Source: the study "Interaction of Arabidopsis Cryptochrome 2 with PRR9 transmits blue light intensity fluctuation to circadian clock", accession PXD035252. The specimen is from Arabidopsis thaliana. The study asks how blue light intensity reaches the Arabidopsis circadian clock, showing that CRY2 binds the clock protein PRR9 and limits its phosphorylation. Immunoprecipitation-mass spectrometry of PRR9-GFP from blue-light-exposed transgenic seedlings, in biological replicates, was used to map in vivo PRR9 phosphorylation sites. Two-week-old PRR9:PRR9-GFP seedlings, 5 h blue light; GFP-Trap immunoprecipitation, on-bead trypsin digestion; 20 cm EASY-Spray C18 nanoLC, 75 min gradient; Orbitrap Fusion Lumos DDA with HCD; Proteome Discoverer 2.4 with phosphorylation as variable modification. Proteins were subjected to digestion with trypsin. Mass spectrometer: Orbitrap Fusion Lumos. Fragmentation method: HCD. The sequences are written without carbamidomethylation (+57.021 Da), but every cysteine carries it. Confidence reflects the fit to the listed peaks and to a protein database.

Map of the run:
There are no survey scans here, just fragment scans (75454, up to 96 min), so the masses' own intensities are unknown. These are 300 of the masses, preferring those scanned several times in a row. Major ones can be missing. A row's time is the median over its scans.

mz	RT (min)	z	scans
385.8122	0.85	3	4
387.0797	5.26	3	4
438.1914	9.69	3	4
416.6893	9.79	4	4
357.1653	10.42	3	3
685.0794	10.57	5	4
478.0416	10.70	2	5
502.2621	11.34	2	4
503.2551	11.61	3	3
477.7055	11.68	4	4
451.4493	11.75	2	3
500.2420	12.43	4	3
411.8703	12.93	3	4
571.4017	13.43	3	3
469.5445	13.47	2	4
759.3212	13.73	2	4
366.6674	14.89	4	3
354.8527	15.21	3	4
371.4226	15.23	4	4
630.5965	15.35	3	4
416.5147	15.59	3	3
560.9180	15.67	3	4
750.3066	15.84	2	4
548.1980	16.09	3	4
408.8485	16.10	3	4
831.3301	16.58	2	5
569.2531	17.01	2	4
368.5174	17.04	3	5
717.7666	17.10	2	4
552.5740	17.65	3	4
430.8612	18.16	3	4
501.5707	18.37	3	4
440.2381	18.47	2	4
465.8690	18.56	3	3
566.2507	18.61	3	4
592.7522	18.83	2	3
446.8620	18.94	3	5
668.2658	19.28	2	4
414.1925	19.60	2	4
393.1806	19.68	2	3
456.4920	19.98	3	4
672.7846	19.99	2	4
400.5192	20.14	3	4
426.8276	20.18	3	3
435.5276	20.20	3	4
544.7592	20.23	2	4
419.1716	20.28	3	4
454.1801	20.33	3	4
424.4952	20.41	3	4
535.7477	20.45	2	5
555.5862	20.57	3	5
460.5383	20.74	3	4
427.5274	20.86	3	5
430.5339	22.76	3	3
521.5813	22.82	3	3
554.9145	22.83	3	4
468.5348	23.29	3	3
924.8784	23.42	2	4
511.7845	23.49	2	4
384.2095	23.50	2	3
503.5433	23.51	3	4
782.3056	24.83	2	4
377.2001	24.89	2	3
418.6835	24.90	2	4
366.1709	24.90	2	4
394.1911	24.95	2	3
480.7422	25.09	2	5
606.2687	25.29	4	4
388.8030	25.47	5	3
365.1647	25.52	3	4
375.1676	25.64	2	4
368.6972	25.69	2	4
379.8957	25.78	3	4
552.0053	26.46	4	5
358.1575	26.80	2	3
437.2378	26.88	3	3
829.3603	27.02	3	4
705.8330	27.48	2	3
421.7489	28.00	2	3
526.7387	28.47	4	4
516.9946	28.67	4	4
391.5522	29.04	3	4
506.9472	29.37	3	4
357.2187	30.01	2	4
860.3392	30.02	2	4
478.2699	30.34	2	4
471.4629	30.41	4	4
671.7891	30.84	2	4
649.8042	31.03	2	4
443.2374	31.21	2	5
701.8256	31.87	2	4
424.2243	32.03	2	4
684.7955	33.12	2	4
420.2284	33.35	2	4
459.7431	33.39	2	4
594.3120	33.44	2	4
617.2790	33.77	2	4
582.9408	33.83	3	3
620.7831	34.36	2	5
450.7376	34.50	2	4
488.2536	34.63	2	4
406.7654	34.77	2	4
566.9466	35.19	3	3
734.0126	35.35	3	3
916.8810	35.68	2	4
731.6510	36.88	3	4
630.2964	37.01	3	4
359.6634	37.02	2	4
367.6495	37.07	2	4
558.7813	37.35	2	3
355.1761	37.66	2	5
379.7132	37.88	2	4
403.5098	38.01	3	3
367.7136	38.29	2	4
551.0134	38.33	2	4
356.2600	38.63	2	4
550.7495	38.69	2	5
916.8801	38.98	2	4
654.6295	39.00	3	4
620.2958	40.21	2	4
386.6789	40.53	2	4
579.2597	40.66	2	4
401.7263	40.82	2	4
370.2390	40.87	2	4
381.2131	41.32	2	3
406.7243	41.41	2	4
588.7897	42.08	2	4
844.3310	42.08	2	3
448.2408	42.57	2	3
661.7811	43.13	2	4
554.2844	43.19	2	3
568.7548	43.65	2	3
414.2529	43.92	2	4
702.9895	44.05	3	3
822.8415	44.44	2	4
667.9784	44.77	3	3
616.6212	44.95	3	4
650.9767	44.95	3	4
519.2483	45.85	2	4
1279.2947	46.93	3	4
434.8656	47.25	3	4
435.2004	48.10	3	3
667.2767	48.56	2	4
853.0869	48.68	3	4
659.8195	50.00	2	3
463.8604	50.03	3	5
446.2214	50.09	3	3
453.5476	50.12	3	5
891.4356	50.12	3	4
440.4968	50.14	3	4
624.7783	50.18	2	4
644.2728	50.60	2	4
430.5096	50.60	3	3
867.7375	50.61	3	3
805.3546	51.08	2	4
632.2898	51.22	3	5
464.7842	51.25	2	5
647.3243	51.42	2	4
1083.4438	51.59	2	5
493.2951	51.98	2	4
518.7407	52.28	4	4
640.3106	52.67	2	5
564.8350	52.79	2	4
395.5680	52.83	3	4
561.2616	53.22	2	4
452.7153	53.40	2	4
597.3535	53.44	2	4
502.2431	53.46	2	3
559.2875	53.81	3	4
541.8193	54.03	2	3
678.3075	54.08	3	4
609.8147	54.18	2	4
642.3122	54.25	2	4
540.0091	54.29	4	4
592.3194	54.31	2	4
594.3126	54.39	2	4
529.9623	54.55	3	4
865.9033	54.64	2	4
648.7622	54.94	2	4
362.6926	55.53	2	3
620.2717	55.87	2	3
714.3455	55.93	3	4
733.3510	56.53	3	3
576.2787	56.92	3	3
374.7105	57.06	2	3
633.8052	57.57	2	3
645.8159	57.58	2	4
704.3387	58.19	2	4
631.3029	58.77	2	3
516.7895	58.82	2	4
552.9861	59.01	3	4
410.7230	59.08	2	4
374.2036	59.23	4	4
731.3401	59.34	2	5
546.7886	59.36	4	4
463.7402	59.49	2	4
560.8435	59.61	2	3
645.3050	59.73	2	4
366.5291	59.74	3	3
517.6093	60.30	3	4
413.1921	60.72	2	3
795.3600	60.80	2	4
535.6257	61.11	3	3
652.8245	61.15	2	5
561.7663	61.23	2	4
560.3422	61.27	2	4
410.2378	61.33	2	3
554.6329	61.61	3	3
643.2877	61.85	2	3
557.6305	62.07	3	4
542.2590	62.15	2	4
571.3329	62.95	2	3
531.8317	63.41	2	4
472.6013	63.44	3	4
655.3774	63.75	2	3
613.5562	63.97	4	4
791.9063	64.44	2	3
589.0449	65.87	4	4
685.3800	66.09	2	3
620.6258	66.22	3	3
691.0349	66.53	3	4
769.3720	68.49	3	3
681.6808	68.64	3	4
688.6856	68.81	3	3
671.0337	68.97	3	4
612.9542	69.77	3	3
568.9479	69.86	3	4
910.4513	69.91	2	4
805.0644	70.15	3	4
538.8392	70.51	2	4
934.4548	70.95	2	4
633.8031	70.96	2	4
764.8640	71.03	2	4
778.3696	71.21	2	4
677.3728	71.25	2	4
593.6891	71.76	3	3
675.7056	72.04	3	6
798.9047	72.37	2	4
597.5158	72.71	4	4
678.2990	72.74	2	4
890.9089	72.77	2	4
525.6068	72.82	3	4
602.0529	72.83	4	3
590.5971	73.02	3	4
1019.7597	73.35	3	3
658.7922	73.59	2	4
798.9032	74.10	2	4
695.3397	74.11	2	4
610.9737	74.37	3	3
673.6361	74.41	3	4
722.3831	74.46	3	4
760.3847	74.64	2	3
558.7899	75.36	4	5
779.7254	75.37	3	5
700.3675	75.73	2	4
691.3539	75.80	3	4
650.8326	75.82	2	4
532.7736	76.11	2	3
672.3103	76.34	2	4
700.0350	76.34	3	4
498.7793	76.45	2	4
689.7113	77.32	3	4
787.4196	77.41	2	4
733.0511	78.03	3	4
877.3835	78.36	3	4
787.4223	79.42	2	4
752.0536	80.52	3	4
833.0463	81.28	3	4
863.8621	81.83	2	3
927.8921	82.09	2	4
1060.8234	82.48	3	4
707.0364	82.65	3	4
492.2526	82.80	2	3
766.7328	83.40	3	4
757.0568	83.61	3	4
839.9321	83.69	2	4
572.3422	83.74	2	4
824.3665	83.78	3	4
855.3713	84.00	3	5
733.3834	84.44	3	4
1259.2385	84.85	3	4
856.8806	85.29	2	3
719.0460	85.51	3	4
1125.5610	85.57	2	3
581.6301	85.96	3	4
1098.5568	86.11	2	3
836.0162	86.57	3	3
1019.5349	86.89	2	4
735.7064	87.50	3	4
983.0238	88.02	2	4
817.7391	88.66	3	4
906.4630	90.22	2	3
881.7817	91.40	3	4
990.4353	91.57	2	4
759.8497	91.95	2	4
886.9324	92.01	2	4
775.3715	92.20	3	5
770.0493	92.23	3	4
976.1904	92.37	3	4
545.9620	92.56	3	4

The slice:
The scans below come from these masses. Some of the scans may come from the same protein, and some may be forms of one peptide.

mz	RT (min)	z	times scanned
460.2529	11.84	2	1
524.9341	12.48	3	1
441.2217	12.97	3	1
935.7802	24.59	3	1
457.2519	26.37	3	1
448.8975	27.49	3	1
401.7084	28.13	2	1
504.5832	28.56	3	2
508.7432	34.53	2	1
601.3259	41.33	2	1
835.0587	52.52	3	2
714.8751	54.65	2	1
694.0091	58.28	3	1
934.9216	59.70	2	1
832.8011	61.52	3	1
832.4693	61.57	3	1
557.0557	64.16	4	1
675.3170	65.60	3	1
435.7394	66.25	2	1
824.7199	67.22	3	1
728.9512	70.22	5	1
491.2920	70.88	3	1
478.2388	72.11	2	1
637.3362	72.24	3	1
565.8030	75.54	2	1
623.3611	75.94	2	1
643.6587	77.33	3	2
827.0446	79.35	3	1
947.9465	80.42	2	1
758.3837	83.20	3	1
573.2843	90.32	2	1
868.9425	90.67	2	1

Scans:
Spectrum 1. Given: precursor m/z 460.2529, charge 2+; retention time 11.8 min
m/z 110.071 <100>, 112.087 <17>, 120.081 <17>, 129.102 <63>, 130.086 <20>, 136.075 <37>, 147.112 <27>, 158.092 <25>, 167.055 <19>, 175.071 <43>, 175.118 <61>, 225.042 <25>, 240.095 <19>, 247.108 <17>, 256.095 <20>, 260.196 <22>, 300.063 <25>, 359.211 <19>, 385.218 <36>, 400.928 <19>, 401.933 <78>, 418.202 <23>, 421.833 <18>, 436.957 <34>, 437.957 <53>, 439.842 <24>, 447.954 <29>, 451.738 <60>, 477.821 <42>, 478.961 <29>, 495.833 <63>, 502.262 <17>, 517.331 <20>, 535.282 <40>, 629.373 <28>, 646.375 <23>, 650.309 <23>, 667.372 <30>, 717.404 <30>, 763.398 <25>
Identified fragments: 175.118 [y1], 451.738 [parent-NH3^2], 535.282 [y5], 385.218 [b3], 763.398 [y7], 158.092 [y1-NH3], 650.309 [y6], 112.087 [Imm-R-NH3]
Best candidate: RIDSVSSR [98%]

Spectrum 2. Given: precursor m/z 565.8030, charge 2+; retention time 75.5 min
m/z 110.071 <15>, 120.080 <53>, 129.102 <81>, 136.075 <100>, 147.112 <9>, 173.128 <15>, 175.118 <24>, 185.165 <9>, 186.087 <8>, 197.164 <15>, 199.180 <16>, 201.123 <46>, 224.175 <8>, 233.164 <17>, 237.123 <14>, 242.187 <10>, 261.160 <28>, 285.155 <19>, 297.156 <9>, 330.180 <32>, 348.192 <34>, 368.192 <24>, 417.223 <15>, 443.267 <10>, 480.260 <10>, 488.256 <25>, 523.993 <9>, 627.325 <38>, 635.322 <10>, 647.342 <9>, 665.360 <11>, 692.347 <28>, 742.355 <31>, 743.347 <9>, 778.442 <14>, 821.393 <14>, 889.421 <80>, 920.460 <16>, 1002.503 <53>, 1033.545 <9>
Identified fragments: 136.075 [Imm-Y], 889.421 [y7], 120.080 [Imm-F], 1002.503 [y8], 627.325 [y5], 742.355 [y6], 261.160 [int(LF)], 175.118 [y1], 233.164 [int(LF-CO)], 242.187 [b2], 480.260 [y4], 224.175 [b2-H2O]
Best candidate: KLFDFAYAR [99%]

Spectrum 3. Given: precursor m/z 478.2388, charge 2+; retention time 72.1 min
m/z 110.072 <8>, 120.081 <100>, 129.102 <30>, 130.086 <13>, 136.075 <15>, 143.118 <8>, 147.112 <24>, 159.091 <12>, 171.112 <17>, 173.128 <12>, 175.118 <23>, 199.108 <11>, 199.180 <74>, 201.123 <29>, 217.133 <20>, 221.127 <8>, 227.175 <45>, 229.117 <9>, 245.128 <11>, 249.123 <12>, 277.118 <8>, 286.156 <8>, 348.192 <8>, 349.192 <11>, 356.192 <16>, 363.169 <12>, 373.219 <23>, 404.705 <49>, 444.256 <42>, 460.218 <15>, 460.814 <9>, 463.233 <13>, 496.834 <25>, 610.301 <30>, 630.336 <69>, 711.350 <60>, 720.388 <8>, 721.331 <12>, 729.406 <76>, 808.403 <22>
Identified fragments: 120.081 [Imm-F], 711.350 [y6], 404.705 [y7^2], 610.301 [y5], 129.102 [y1-H2O], 201.123 [y2-NH3], 147.112 [y1], 808.403 [y7], 217.133 [a2], 460.218 [int(PTFN)], 130.086 [y1-NH3], 463.233 [y4], 245.128 [b2], 349.192 [y3]
Best candidate: FPTFNMAK [99%]

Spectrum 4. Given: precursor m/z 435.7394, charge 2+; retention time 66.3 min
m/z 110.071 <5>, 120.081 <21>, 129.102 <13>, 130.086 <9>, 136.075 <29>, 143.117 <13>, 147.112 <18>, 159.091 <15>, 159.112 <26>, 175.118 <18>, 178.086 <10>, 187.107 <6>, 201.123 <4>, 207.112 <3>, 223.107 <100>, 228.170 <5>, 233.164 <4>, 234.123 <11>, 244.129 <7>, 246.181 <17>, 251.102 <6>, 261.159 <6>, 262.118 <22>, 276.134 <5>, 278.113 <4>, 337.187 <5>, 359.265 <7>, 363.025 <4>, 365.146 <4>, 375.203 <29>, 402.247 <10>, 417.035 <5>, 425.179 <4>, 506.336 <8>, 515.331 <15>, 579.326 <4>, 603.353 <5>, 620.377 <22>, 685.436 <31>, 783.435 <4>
Identified fragments: 223.107 [a2], 375.203 [int(NFL)], 136.075 [Imm-Y], 620.377 [y5], 262.118 [int(NF)], 120.081 [Imm-F], 147.112 [y1], 246.181 [y2], 129.102 [y1-H2O], 234.123 [int(NF-CO)], 130.086 [y1-NH3], 506.336 [y4], 359.265 [y3], 251.102 [b2], 261.159 [int(FL)], 228.170 [y2-H2O], 603.353 [y5-NH3], 233.164 [int(FL-CO)], 278.113 [int(YN)], 783.435 [y6], 425.179 [int(YNF)], 365.146 [b3]
Best candidate: SYNFLVK [99%]

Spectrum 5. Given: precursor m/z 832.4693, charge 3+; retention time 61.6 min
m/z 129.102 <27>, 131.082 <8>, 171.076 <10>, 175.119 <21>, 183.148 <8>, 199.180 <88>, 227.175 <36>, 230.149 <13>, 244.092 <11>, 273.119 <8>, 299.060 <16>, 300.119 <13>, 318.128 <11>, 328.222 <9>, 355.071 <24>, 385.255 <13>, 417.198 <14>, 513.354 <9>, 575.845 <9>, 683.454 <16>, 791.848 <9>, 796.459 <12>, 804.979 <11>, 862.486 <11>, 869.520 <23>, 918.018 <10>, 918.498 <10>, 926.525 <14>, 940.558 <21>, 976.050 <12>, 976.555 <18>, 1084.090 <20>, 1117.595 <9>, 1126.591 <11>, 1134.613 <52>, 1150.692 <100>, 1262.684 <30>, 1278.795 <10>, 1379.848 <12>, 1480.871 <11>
Identified fragments: 1150.692 [y11], 199.180 [a2], 1134.613 [y21^2], 227.175 [b2], 869.520 [y8], 940.558 [y9], 175.119 [y1], 1084.090 [y20^2], 976.555 [y18^2 isotope], 683.454 [y6], 417.198 [int(TSEV)], 926.525 [y17^2], 385.255 [y3], 230.149 [int(TK)], 300.119 [int(TSE-H2O)], 796.459 [y15-NH3^2], 976.050 [y18^2], 1379.848 [y13], 862.486 [y16^2], 1480.871 [y14], 318.128 [int(TSE)], 244.092 [int(QD)], 804.979 [y15^2], 1278.795 [y12], 328.222 [b3], 513.354 [y4], 575.845 [y11^2]
Best candidate: LITSEVQDQTTKPIAGEGLKPIR at M+1 [99%]

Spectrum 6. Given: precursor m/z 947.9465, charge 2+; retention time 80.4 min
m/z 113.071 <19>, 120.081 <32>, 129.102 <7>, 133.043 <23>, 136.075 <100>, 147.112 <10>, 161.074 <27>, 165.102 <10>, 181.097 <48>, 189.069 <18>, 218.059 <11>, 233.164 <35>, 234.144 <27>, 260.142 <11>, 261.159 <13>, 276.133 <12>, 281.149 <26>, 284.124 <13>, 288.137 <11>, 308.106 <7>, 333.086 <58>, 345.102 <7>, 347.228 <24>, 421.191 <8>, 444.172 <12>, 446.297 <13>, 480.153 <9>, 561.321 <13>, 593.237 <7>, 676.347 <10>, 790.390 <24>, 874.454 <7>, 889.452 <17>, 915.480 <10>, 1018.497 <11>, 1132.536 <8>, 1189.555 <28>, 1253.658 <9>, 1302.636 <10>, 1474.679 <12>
Identified fragments: 333.086 [int(CGD)], 233.164 [a2], 120.081 [Imm-F], 1189.555 [y11], 234.144 [y2], 347.228 [y3], 790.390 [y7], 133.043 [Imm-C(cam)], 889.452 [y8], 261.159 [b2], 446.297 [y4], 561.321 [y5], 444.172 [int(VNDD)], 1474.679 [y14], 1018.497 [y9], 1302.636 [y12], 676.347 [y6], 147.112 [y1], 480.153 [int(FCGD)], 1132.536 [y10], 421.191 [b3], 129.102 [y1-H2O], 345.102 [int(NDD)], 593.237 [b5]
Best candidate: LFCGDLGNEVNDDVLSK [99%]

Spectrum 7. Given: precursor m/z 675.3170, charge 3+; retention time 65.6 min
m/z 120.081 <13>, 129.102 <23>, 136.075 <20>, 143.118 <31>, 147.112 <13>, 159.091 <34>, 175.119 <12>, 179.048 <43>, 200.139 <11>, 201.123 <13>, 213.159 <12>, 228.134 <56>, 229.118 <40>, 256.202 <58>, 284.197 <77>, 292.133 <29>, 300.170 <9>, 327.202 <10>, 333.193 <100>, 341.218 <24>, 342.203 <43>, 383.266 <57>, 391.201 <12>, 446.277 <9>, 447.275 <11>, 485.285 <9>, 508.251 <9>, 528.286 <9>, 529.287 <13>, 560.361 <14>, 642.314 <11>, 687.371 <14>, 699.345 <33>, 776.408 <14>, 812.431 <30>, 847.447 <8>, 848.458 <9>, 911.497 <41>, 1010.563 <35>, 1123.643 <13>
Identified fragments: none made
Best candidate: unidentified

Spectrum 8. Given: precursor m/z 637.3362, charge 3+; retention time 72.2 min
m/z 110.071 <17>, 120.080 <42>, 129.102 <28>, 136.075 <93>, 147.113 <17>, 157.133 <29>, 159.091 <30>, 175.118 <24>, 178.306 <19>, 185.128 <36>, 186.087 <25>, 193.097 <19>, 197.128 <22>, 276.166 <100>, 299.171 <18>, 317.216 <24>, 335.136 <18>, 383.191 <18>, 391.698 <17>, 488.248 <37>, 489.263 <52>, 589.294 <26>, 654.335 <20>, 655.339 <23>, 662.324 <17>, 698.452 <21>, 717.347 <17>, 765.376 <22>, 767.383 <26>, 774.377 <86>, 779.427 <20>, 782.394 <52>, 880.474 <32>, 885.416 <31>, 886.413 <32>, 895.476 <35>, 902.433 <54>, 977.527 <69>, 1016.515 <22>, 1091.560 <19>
Identified fragments: 276.166 [y2], 774.377 [y7], 902.433 [y8], 782.394 [b6], 120.080 [Imm-F], 488.248 [y4], 895.476 [b7], 886.413 [y8-NH3 isotope], 885.416 [y8-NH3], 589.294 [y5], 186.087 [int(QG)], 175.118 [y1], 765.376 [b6-NH3], 654.335 [b5], 383.191 [b6-NH3^2], 299.171 [int(LQG)], 110.071 [Imm-H], 391.698 [b6^2], 717.347 [y6]
Best candidate: QLHFQQILQGQTPDTR [99%]

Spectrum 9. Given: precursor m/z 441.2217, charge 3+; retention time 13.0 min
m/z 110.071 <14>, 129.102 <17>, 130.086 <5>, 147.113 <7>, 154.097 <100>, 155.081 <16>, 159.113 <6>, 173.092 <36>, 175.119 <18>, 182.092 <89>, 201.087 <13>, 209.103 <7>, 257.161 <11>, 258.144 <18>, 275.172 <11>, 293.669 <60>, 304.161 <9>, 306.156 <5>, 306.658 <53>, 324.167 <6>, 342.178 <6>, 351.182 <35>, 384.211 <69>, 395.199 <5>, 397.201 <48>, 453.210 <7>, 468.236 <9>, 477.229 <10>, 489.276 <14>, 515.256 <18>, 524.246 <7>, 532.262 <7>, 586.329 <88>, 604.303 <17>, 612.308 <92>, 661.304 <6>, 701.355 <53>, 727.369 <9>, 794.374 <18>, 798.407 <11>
Identified fragments: 173.092 [a2], 258.144 [y2-NH3], 129.102 [y1-H2O], 110.071 [Imm-H], 201.087 [b2], 257.161 [y2-H2O], 798.407 [y7], 275.172 [y2], 477.229 [y4], 468.236 [y8^2], 727.369 [y6], 147.113 [y1], 524.246 [b5], 130.086 [y1-NH3]
Best candidate: AESVHAHISDQK [90%]

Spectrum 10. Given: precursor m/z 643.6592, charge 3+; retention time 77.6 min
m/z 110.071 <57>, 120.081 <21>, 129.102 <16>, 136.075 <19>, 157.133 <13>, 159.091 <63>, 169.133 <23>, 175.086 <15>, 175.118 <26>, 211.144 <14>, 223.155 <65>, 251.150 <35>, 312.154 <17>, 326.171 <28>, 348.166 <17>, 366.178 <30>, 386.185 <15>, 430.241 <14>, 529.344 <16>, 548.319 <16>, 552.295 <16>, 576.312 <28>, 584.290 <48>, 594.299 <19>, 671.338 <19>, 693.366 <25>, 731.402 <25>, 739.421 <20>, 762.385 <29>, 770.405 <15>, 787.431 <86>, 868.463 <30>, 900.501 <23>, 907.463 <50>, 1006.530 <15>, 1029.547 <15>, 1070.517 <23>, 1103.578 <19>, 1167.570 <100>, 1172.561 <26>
Identified fragments: 1167.570 [y10], 223.155 [a2], 159.091 [Imm-W], 110.071 [Imm-H], 584.290 [y10^2], 251.150 [b2], 366.178 [b3], 868.463 [y7], 762.385 [b6], 576.312 [b5], 326.171 [int(IDP)], 175.118 [y1], 731.402 [y6], 1070.517 [y9], 348.166 [b3-H2O], 529.344 [y4], 548.319 [a5], 211.144 [int(PL)]
Best candidate: HIDPLWPSDHSDQLLR [99%]

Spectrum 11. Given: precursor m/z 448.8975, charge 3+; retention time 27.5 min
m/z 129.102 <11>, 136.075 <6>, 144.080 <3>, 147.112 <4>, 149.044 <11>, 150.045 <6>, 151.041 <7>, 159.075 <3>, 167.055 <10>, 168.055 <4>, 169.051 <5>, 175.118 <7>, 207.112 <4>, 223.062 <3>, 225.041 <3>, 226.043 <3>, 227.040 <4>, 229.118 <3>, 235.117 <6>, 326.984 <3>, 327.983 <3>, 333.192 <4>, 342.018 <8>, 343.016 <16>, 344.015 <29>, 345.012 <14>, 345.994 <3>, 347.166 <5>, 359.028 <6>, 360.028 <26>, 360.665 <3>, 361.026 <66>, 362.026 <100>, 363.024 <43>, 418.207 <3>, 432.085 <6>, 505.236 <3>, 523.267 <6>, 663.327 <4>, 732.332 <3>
Identified fragments: 129.102 [y1-H2O], 523.267 [y8^2], 147.112 [y1], 333.192 [y2], 229.118 [b2]
Best candidate: LDAPEDKKDWK [90%]

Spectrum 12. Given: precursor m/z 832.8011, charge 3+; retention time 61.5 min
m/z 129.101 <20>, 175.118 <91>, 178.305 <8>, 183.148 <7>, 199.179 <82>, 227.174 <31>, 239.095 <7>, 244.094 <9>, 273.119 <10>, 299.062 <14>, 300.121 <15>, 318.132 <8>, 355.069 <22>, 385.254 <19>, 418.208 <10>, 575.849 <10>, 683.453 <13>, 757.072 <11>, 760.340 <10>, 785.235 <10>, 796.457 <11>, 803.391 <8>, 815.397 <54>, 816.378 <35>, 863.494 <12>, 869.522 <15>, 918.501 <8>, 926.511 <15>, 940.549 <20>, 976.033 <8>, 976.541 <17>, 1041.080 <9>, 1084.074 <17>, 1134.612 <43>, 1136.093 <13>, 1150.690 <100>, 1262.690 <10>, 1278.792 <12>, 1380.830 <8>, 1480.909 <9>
Identified fragments: 1150.690 [y11], 175.118 [y1], 199.179 [a2], 1134.612 [y21^2], 227.174 [b2], 940.549 [y9], 385.254 [y3], 976.541 [y18^2 isotope], 1084.074 [y20^2], 926.511 [y17^2], 869.522 [y8], 683.453 [y6], 1278.792 [y12], 796.457 [y15-NH3^2], 575.849 [y11^2], 244.094 [int(QD)], 976.033 [y18^2]
Best candidate: LITSEVQDQTTKPIAGEGLKPIR at M+2 [99%]

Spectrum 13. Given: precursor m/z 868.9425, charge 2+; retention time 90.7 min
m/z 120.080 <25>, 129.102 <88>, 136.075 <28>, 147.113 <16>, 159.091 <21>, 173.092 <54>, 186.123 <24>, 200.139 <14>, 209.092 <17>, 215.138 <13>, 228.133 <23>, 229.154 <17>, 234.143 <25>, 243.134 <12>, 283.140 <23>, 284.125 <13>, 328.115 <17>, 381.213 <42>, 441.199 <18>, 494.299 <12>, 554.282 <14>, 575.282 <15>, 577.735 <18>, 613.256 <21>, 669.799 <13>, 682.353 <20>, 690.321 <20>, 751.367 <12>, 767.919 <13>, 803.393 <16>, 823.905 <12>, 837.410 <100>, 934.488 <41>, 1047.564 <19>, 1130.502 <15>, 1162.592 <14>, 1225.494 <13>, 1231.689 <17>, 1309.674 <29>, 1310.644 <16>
Identified fragments: 129.102 [y1-H2O], 381.213 [y3], 934.488 [y8], 1309.674 [y11], 120.080 [Imm-F], 234.143 [y2], 690.321 [b6], 1047.564 [y9], 441.199 [int(DLPD)], 328.115 [int(PDD)], 147.113 [y1], 803.393 [b7], 575.282 [b5], 1130.502 [b10], 554.282 [int(PDDLI)], 1162.592 [y10], 494.299 [y4]
Best candidate: [Acetyl]-AEGKFDLPDDLIFSK [99%]

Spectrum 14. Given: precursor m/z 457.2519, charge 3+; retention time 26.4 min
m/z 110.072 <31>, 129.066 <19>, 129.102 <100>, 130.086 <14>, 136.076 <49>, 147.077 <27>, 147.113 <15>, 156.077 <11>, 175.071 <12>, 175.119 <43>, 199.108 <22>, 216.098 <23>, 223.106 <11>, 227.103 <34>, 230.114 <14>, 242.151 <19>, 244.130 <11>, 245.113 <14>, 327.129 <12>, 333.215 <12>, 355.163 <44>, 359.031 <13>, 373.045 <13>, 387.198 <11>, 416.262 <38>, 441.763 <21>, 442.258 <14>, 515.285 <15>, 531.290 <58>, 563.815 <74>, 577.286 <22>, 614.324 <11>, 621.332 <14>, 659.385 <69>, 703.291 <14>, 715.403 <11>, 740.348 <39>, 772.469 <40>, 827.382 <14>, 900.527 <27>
Identified fragments: 563.815 [y9^2], 659.385 [y5], 531.290 [y4], 355.163 [int(PEQ)], 175.119 [y1], 772.469 [y6], 416.262 [y3], 227.103 [b2-NH3], 900.527 [y7], 441.763 [y7-H2O^2], 242.151 [int(QI)], 515.285 [y8^2], 442.258 [y7-NH3^2], 621.332 [y10^2], 244.130 [b2]
Best candidate: KDPEQIKDQIR [99%]

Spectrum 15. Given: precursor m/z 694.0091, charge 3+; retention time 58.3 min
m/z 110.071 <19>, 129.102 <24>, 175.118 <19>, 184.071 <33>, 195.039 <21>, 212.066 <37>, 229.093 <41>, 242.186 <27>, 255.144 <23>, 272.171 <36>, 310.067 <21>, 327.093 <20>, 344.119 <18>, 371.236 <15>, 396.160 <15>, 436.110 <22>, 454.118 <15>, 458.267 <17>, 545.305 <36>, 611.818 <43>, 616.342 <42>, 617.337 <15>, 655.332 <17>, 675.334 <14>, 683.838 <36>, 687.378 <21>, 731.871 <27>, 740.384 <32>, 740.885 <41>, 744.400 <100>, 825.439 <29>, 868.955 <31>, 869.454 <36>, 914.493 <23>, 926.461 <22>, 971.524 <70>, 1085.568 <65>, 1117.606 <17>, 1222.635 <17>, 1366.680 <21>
Identified fragments: 744.400 [y8], 971.524 [y11], 1085.568 [y12], 611.818 [y13^2], 616.342 [y6], 229.093 [b2], 740.885 [y16^2 isotope], 212.066 [b2-NH3], 869.454 [y19^2 isotope], 545.305 [y5], 272.171 [y2], 683.838 [y15^2], 740.384 [y16^2], 868.955 [y19^2], 825.439 [y18^2], 731.871 [y16-NH3^2], 914.493 [y10], 255.144 [y2-NH3], 926.461 [y20^2], 687.378 [y7], 1366.680 [y15], 327.093 [b3-NH3], 110.071 [Imm-H], 175.118 [y1], 344.119 [b3], 458.267 [y4], 1222.635 [y13], 655.332 [y14^2], 371.236 [y3], 396.160 [int(GSHN)], 675.334 [y15-NH3^2]
Best candidate: NNDSGLLGSHNGGLGAASSVPR [99%]

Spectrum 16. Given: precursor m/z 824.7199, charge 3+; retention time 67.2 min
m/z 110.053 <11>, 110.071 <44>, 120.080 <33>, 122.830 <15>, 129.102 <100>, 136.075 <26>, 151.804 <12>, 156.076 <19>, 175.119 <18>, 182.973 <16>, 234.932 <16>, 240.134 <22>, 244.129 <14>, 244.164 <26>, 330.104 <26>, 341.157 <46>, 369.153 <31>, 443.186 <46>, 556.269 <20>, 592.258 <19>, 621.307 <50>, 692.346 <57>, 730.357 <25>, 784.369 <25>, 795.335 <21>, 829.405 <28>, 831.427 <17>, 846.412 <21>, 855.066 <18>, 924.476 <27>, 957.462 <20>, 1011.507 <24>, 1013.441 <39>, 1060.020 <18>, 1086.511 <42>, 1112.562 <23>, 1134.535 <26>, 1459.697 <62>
Identified fragments: 1459.697 [y13], 692.346 [y7], 621.307 [y6], 341.157 [a4], 110.071 [Imm-H], 1086.511 [y10], 1013.441 [b10], 120.080 [Imm-F], 369.153 [b4], 829.405 [y8], 136.075 [Imm-Y], 730.357 [y13^2], 795.335 [b8], 957.462 [y9], 175.119 [y1]
Best candidate: SSGHPSQNFAPYIEQHAAGNFGR [90%]

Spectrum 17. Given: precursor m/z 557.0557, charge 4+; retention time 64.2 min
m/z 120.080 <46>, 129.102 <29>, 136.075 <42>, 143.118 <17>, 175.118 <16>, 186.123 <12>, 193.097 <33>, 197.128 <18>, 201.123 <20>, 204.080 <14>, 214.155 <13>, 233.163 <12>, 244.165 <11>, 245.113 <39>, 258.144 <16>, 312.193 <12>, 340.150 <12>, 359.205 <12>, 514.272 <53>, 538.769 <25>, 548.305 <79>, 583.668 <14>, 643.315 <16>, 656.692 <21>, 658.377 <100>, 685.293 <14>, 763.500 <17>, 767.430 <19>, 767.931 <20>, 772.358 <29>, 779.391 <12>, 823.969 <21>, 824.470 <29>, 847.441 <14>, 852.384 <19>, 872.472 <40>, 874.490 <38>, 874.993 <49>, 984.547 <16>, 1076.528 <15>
Identified fragments: 514.272 [y5], 874.993 [y16^2 isotope], 136.075 [Imm-Y], 874.490 [y16^2], 772.358 [y7], 824.470 [y15^2 isotope], 823.969 [y15^2], 656.692 [y18^3], 767.931 [y14^2 isotope], 767.430 [y14^2], 258.144 [b3], 175.118 [y1], 643.315 [y6], 984.547 [y18^2]
Best candidate: SGLGYTIIRPGPLKEEPGGQR [90%]

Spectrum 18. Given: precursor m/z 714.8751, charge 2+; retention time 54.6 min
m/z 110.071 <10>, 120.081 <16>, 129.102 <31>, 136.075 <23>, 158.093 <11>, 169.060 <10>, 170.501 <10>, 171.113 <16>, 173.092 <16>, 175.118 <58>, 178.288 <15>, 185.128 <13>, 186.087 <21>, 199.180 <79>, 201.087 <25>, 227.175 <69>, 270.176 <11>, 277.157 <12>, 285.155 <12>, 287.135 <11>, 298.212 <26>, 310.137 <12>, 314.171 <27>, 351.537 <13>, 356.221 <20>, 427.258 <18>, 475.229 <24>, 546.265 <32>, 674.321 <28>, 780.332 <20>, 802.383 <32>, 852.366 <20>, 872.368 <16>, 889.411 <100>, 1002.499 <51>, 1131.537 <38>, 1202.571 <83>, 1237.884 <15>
Identified fragments: 889.411 [y8], 1202.571 [y11], 199.180 [a2], 227.175 [b2], 175.118 [y1], 1002.499 [y9], 1131.537 [y10], 546.265 [y5], 802.383 [y7], 674.321 [y6], 314.171 [int(IAE)], 298.212 [b3], 201.087 [int(AE)], 475.229 [y4], 186.087 [int(AN)], 427.258 [b4], 173.092 [int(AE-CO)], 185.128 [int(IA)], 158.093 [y1-NH3]
Best candidate: LIAELSQQAANDR [99%]

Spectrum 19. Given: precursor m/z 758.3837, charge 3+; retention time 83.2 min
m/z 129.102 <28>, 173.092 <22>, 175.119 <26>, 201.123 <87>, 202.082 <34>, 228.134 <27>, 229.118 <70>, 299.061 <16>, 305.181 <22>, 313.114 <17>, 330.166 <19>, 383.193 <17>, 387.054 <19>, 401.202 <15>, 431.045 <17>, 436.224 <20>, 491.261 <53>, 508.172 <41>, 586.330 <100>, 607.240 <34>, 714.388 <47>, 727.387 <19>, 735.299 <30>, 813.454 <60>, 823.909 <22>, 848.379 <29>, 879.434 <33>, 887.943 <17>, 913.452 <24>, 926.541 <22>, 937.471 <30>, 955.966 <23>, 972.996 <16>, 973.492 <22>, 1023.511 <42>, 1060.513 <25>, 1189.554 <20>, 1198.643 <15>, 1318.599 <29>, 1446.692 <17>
Identified fragments: 491.261 [y8^2], 879.434 [y16^2], 129.102 [b2^2], 175.119 [y1], 973.492 [b9], 887.943 [b16^2]
Best candidate: KKEQGEATTSVMFSHLPPQR at M+2 [30%] / KKEQGEATTSVMFSHLPPQ[Deamidated]R at M+1 [15%] / NISENQDLTSDLSYVPRPPK [5%] / KKEQ[Deamidated]GEATTSVMFSHLPPQR at M+1 [5%]

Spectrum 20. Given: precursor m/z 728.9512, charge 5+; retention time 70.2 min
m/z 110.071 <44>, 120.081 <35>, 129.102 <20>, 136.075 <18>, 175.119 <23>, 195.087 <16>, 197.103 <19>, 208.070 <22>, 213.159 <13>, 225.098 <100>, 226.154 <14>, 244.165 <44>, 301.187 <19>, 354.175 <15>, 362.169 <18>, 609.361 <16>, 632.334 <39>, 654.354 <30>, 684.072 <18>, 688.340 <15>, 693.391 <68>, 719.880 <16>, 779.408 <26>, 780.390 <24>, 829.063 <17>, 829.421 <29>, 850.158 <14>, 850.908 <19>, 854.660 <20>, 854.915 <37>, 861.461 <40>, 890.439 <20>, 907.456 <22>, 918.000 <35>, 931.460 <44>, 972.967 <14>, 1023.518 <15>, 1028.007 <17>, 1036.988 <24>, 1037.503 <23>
Identified fragments: 225.098 [b2], 110.071 [Imm-H], 632.334 [y5], 120.081 [Imm-F], 779.408 [y6], 1036.988 [y16^2], 175.119 [y1], 907.456 [y7], 890.439 [y7-NH3], 197.103 [a2], 829.063 [y19^3], 972.967 [y15^2]
Best candidate: SHSSAGFRPLDFHQQQQRPHFEDQFSQLER at M+1 [90%]

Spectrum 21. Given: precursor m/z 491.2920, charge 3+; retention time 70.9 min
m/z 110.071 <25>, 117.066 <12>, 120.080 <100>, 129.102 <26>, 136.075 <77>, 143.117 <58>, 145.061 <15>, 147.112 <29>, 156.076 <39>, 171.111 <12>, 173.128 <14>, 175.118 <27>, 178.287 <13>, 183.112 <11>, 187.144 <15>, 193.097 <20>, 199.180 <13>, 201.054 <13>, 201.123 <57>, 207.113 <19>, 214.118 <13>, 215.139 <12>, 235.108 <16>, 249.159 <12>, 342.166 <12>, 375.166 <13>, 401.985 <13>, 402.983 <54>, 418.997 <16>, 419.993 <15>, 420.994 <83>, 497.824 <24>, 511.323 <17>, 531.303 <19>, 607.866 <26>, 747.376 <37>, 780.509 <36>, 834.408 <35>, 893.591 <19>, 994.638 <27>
Identified fragments: 136.075 [Imm-Y], 780.509 [y7], 147.112 [y1], 994.638 [y9], 607.866 [y11^2], 129.102 [y1-H2O], 497.824 [y9^2], 893.591 [y8], 511.323 [y5], 145.061 [b2], 117.066 [a2]
Best candidate: SGLGYTIIRPGPLK [99%]

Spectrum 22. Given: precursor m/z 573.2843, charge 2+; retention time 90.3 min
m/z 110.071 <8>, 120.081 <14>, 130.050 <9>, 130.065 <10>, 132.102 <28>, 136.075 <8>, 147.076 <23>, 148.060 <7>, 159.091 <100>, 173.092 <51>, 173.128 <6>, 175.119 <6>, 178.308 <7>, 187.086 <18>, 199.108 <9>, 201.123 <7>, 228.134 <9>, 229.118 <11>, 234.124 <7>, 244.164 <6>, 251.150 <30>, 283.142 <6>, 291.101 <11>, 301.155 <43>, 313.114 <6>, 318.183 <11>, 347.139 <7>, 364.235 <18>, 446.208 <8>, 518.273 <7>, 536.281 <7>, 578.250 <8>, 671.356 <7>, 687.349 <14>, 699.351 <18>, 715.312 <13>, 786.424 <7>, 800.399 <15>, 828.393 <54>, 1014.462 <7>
Identified fragments: 159.091 [Imm-W], 828.393 [b7], 251.150 [b2], 132.102 [y1], 699.351 [b6], 364.235 [b3], 800.399 [a7], 318.183 [y2], 136.075 [Imm-Y], 110.071 [Imm-H], 536.281 [b5], 671.356 [a6], 1014.462 [b8], 518.273 [b5-H2O]
Best candidate: LHLGDYEWL [99%]

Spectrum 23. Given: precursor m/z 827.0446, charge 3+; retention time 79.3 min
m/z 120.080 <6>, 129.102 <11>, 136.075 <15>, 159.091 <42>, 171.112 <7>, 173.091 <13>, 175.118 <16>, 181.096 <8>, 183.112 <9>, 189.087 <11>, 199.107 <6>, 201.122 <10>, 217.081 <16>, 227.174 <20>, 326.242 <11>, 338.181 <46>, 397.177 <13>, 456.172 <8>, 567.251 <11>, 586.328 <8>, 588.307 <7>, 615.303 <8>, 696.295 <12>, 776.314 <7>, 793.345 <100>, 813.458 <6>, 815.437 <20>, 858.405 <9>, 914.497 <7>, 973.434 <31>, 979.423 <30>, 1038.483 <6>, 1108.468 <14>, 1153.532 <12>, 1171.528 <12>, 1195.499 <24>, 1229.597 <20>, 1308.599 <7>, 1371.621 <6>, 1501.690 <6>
Identified fragments: 793.345 [y6], 338.181 [y2], 159.091 [Imm-W], 973.434 [b9], 979.423 [y7], 1195.499 [y9], 175.118 [y1], 217.081 [int(SE)], 136.075 [Imm-Y], 1108.468 [y8], 397.177 [y6^2], 696.295 [y5], 1171.528 [b11], 1153.532 [b11-H2O], 567.251 [y4], 189.087 [int(SE-CO)], 201.122 [int(LS)], 858.405 [b8], 183.112 [b2-NH3], 181.096 [int(PT-H2O)], 456.172 [int(PEND)], 171.112 [int(PT-CO)], 776.314 [y6-NH3], 199.107 [int(PT)]
Best candidate: KAAGQSWEDPTLSEWPENDYR [99%]

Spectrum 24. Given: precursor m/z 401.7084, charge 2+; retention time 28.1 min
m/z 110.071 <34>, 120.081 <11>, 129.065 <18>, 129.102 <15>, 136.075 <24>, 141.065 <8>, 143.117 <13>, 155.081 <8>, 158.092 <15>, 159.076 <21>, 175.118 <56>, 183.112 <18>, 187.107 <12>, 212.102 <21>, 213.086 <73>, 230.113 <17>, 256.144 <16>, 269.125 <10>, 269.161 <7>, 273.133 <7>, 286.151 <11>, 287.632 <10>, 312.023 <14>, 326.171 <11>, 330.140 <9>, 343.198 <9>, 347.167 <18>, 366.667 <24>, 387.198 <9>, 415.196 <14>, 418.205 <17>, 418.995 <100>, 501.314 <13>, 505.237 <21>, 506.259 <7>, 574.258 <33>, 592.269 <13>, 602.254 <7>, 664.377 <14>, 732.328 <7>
Identified fragments: none made
Best candidate: unidentified

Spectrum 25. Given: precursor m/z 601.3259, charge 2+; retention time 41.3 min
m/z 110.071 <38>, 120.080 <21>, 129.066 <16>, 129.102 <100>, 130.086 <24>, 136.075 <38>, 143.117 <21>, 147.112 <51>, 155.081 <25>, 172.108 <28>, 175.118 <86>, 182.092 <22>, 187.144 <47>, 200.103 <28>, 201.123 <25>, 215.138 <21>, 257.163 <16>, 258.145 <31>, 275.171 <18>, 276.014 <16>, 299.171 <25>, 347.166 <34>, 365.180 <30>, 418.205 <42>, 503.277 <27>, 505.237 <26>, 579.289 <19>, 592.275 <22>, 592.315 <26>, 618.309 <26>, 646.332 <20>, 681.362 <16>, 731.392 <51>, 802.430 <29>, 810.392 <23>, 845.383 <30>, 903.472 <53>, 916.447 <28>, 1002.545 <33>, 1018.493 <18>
Identified fragments: 129.102 [y1-H2O], 903.472 [y8], 731.392 [y6], 147.112 [y1], 1002.545 [y9], 258.145 [y2-NH3], 802.430 [y7], 172.108 [a2], 200.103 [b2], 503.277 [y4], 592.315 [parent-H2O^2], 618.309 [y5], 299.171 [b3], 201.123 [int(VT)], 130.086 [y1-NH3], 810.392 [b8-H2O], 182.092 [b2-H2O], 275.171 [y2], 681.362 [b7-H2O], 257.163 [y2-H2O]
Best candidate: QAVTAIDEVQK [99%]

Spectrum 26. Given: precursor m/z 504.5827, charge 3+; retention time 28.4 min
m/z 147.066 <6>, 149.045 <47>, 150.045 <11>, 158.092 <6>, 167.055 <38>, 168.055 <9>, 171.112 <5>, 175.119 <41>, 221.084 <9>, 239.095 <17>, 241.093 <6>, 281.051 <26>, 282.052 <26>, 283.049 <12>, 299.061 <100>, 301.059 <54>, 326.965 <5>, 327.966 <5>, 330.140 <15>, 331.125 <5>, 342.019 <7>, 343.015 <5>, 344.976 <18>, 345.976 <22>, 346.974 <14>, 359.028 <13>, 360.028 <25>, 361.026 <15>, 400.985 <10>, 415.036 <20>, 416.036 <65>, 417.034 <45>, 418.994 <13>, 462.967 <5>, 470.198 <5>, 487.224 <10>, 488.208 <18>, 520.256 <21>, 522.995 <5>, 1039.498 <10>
Identified fragments: 175.119 [y1], 520.256 [y9^2], 1039.498 [y9], 158.092 [y1-NH3], 171.112 [b2]
Best candidate: LGNSTPGFSHQNPR [60%]

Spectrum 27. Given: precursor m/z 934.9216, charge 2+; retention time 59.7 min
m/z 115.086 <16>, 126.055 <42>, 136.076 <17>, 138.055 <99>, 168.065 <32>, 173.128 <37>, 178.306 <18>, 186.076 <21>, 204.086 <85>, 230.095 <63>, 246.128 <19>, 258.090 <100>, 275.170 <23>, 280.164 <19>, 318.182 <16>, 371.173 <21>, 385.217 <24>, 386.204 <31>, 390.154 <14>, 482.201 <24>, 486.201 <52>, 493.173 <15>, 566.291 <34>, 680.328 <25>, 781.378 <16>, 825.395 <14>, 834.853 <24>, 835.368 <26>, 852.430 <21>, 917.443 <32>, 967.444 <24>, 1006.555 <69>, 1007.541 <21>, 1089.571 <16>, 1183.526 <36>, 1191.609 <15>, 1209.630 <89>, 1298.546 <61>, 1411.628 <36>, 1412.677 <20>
Identified fragments: 1298.546 [y11], 486.201 [int(PCLD)], 173.128 [a2], 1183.526 [y10], 1411.628 [y12], 566.291 [y4], 386.204 [y3-NH3], 680.328 [y5], 967.444 [y8], 834.853 [y14^2], 385.217 [y3-H2O], 275.170 [y2], 852.430 [y7], 371.173 [int(LPC)], 280.164 [b3-H2O], 136.076 [Imm-Y], 781.378 [y6]
Best candidate: SLPCLDSEDATNYQQK [99%]

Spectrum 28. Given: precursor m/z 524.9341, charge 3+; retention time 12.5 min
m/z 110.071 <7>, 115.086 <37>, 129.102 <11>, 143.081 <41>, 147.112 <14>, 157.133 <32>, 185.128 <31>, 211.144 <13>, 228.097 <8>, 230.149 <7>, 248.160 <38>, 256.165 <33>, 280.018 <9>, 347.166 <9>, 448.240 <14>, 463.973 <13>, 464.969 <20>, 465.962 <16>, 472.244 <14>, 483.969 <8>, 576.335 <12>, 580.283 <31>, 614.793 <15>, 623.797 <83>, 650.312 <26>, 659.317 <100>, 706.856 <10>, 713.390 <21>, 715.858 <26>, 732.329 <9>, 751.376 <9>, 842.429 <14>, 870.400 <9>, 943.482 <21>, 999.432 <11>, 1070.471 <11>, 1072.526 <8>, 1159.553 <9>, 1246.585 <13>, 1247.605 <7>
Identified fragments: 659.317 [y12^2], 623.797 [y11^2], 143.081 [b2], 248.160 [y2], 115.086 [a2], 256.165 [b3], 157.133 [int(AL-CO)], 580.283 [y10^2], 185.128 [int(AL)], 715.858 [y13^2], 650.312 [y12-H2O^2], 943.482 [y8], 713.390 [y6], 614.793 [y11-H2O^2], 472.244 [y8^2], 448.240 [y4], 147.112 [y1], 842.429 [y7], 1246.585 [y11], 576.335 [y5], 129.102 [y1-H2O], 706.856 [y13-H2O^2], 1159.553 [y10], 751.376 [y14^2], 1072.526 [y9], 230.149 [y2-H2O], 110.071 [Imm-H]
Best candidate: AALASSETEHKAETK [99%]

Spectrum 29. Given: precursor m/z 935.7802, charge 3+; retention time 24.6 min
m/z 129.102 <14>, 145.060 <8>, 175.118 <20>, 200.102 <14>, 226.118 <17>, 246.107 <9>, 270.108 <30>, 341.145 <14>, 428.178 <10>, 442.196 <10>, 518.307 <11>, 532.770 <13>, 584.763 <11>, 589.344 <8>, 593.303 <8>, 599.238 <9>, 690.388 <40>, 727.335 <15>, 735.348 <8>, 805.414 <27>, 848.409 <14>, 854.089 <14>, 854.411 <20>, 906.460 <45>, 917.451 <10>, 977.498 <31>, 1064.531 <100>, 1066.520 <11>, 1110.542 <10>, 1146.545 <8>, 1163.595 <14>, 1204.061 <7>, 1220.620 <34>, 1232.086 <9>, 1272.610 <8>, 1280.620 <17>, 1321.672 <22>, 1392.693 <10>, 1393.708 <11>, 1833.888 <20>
Identified fragments: 1064.531 [y10], 906.460 [y8], 690.388 [y6], 1220.620 [y12], 977.498 [y9], 270.108 [int(PGD)], 805.414 [y7], 1321.672 [y13], 175.118 [y1], 1833.888 [y18], 226.118 [int(PQ)], 1280.620 [y26^2], 341.145 [int(PGDA)], 1163.595 [y11], 532.770 [y10^2], 518.307 [y4], 1393.708 [y14 isotope], 1110.542 [y22^2], 917.451 [y18^2], 428.178 [int(PGDAS)], 442.196 [int(PQTD)], 1392.693 [y14], 246.107 [b3], 1232.086 [y25^2], 145.060 [b2], 589.344 [y5]
Best candidate: SGTPGDASGNKPQTDATGVSATDTASQKR [99%]

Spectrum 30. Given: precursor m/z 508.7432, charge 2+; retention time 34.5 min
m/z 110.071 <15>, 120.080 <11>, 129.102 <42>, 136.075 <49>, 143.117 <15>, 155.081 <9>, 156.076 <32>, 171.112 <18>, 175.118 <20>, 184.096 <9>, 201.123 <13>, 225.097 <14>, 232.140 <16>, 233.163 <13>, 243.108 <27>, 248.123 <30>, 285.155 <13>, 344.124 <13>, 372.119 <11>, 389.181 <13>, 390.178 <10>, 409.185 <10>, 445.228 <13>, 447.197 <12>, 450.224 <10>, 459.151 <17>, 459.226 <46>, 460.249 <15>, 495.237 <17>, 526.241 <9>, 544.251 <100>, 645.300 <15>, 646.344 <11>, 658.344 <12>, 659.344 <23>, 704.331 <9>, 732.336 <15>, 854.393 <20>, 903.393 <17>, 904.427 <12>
Identified fragments: 544.251 [y5], 156.076 [y1], 243.108 [y2], 171.112 [b2], 903.393 [y9], 732.336 [y7], 143.117 [a2], 110.071 [Imm-H], 645.300 [y6], 225.097 [y2-H2O], 389.181 [int(PGFS)], 285.155 [b3], 447.197 [y4], 120.080 [Imm-F], 390.178 [y3], 526.241 [y5-H2O], 155.081 [int(PG)]
Best candidate: LGNSTPGFSH [99%]

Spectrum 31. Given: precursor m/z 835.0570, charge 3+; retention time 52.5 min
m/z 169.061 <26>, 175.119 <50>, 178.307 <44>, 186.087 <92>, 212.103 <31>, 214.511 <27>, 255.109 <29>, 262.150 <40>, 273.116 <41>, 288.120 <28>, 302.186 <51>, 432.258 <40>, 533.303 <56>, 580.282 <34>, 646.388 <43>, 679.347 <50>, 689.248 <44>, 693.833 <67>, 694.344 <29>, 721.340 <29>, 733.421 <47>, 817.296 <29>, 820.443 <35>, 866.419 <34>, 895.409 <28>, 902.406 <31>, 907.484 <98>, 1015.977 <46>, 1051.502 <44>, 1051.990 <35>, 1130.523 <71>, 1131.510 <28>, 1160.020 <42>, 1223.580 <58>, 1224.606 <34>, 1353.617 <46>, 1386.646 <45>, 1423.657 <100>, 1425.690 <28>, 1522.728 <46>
Identified fragments: 1423.657 [y14], 907.484 [y9], 186.087 [b2], 1223.580 [y12], 533.303 [y5], 175.119 [y1], 733.421 [y7], 1015.977 [y21^2], 1522.728 [y15], 1051.502 [y22^2], 646.388 [y6], 273.116 [b3], 262.150 [y2], 432.258 [y4], 820.443 [y8], 255.109 [b3-H2O], 288.120 [int(SEA)], 169.061 [b2-NH3]
Best candidate: ANSEAGGSVAHVAESNDSSSLTGISR [99%]

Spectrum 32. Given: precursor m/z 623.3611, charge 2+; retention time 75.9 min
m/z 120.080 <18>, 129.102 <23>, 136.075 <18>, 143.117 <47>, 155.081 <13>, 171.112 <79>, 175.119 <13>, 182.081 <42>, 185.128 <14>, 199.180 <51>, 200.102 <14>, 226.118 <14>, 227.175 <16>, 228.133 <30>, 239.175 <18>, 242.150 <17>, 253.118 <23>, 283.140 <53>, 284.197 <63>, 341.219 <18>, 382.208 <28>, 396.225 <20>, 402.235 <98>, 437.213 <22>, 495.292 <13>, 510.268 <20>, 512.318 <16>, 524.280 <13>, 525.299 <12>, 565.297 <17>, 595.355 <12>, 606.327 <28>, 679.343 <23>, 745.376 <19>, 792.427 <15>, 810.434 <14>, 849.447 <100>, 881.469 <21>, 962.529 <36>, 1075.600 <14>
Identified fragments: 849.447 [y8], 402.235 [y4], 171.112 [b2], 284.197 [b3], 199.180 [int(LI-CO)], 143.117 [a2], 962.529 [y9], 228.133 [int(IN)], 679.343 [y6], 129.102 [y1-H2O], 136.075 [Imm-Y], 565.297 [y5], 227.175 [int(LI)], 792.427 [y7], 155.081 [int(PG)]
Best candidate: AVLIGINYPGTK [99%]

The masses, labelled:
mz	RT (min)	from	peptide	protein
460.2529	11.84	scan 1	RIDSVSSR	GYF domain-containing protein (F4HSW8)
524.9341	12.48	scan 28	AALASSETEHKAETK	hypothetical protein (A0A384L7F3)
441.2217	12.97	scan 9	AESVHAHISDQK	GYF domain-containing protein (F4HSW8)
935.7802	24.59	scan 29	SGTPGDASGNKPQTDATGVSATDTASQKR	At1g48610
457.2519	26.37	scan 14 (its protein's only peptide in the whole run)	KDPEQIKDQIR	ELF5 (rests on one peptide)
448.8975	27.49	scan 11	LDAPEDKKDWK	GYF domain-containing protein (F4HSW8)
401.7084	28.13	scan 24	unlabelled	-
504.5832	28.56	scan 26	LGNSTPGFSHQNPR (uncertain)	GYF domain-containing protein (F4HSW8), if the peptide is right
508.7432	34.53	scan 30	LGNSTPGFSH	GYF domain-containing protein (F4HSW8)
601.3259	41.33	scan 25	QAVTAIDEVQK	At1g48610
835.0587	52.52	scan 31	ANSEAGGSVAHVAESNDSSSLTGISR	GYF domain-containing protein (F4HSW8)
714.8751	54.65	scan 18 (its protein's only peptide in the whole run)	LIAELSQQAANDR	At1g80180 (rests on one peptide)
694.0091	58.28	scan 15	NNDSGLLGSHNGGLGAASSVPR	GYF domain-containing protein (F4HSW8)
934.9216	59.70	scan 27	SLPCLDSEDATNYQQK	YDA
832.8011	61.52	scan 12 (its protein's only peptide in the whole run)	LITSEVQDQTTKPIAGEGLKPIR at M+2	At1g80180 (rests on one peptide)
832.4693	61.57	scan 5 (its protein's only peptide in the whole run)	LITSEVQDQTTKPIAGEGLKPIR at M+1	At1g80180 (rests on one peptide)
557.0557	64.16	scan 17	SGLGYTIIRPGPLKEEPGGQR	HCF173
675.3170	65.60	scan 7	unlabelled	-
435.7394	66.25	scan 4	SYNFLVK	MGD1
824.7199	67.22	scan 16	SSGHPSQNFAPYIEQHAAGNFGR	GYF domain-containing protein (F4HSW8)
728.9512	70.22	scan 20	SHSSAGFRPLDFHQQQQRPHFEDQFSQLER at M+1	GYF domain-containing protein (F4HSW8)
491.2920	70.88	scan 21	SGLGYTIIRPGPLK	HCF173
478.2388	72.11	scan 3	FPTFNMAK	hypothetical protein (A0A384L7F3)
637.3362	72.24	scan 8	QLHFQQILQGQTPDTR	GYF domain-containing protein (F4HSW8)
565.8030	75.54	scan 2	KLFDFAYAR	LACS9
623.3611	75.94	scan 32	AVLIGINYPGTK	AMC4 (or a close relative)
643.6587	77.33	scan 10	HIDPLWPSDHSDQLLR	GYF domain-containing protein (F4HSW8)
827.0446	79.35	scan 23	KAAGQSWEDPTLSEWPENDYR	hypothetical protein (A0A384L7F3)
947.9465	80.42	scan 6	LFCGDLGNEVNDDVLSK	hypothetical protein (A0A384L7F3)
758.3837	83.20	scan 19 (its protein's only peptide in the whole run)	KKEQGEATTSVMFSHLPPQR at M+2 (only a guess)	ELF5, if the peptide is right (rests on one peptide)
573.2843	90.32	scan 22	LHLGDYEWL	LACS9
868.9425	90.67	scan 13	[Acetyl]-AEGKFDLPDDLIFSK	GYF domain-containing protein (F4HSW8)

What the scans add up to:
- Scans 1, 8, 9, 10, 11, 13, 15, 16, 20, 30 and 31: 11 peptides of GYF domain-containing protein (At1g27430, F4HSW8). These scans cover residues 2-16, 70-80, 115-122, 383-404, 535-546, 556-581, 838-853, 882-904, 980-995, 1003-1032 and 1087-1096 of its 1492 residues. Scan 26 may belong here too.
- Scans 2 and 22: 2 peptides of Long chain acyl-CoA synthetase 9, chloroplastic (LACS9, Q9CAP8). These scans cover residues 99-107 and 373-381 of its 691 residues.
- Scans 3, 6, 23 and 28: 4 peptides of hypothetical protein (At3g04500, A0A384L7F3). These scans cover residues 97-111, 118-155 and 160-167 of its 245 residues.
- Scans 5, 12 and 18: 2 peptides of MAPK kinase substrate protein At1g80180 (At1g80180, Q9SSC1). These scans cover residues 25-37 and 50-72 of its 138 residues.
- Scans 17 and 21: 2 peptides of Protein HIGH CHLOROPHYLL FLUORESCENCE PHENOTYPE 173, chloroplastic (HCF173, Q8W4D6). These scans cover residues 501-521 of its 598 residues.
- Scans 25 and 29: 2 peptides of Putative DNA-binding protein At1g48610 (At1g48610, Q94AD1). These scans cover residues 18-46 and 197-207 of its 212 residues.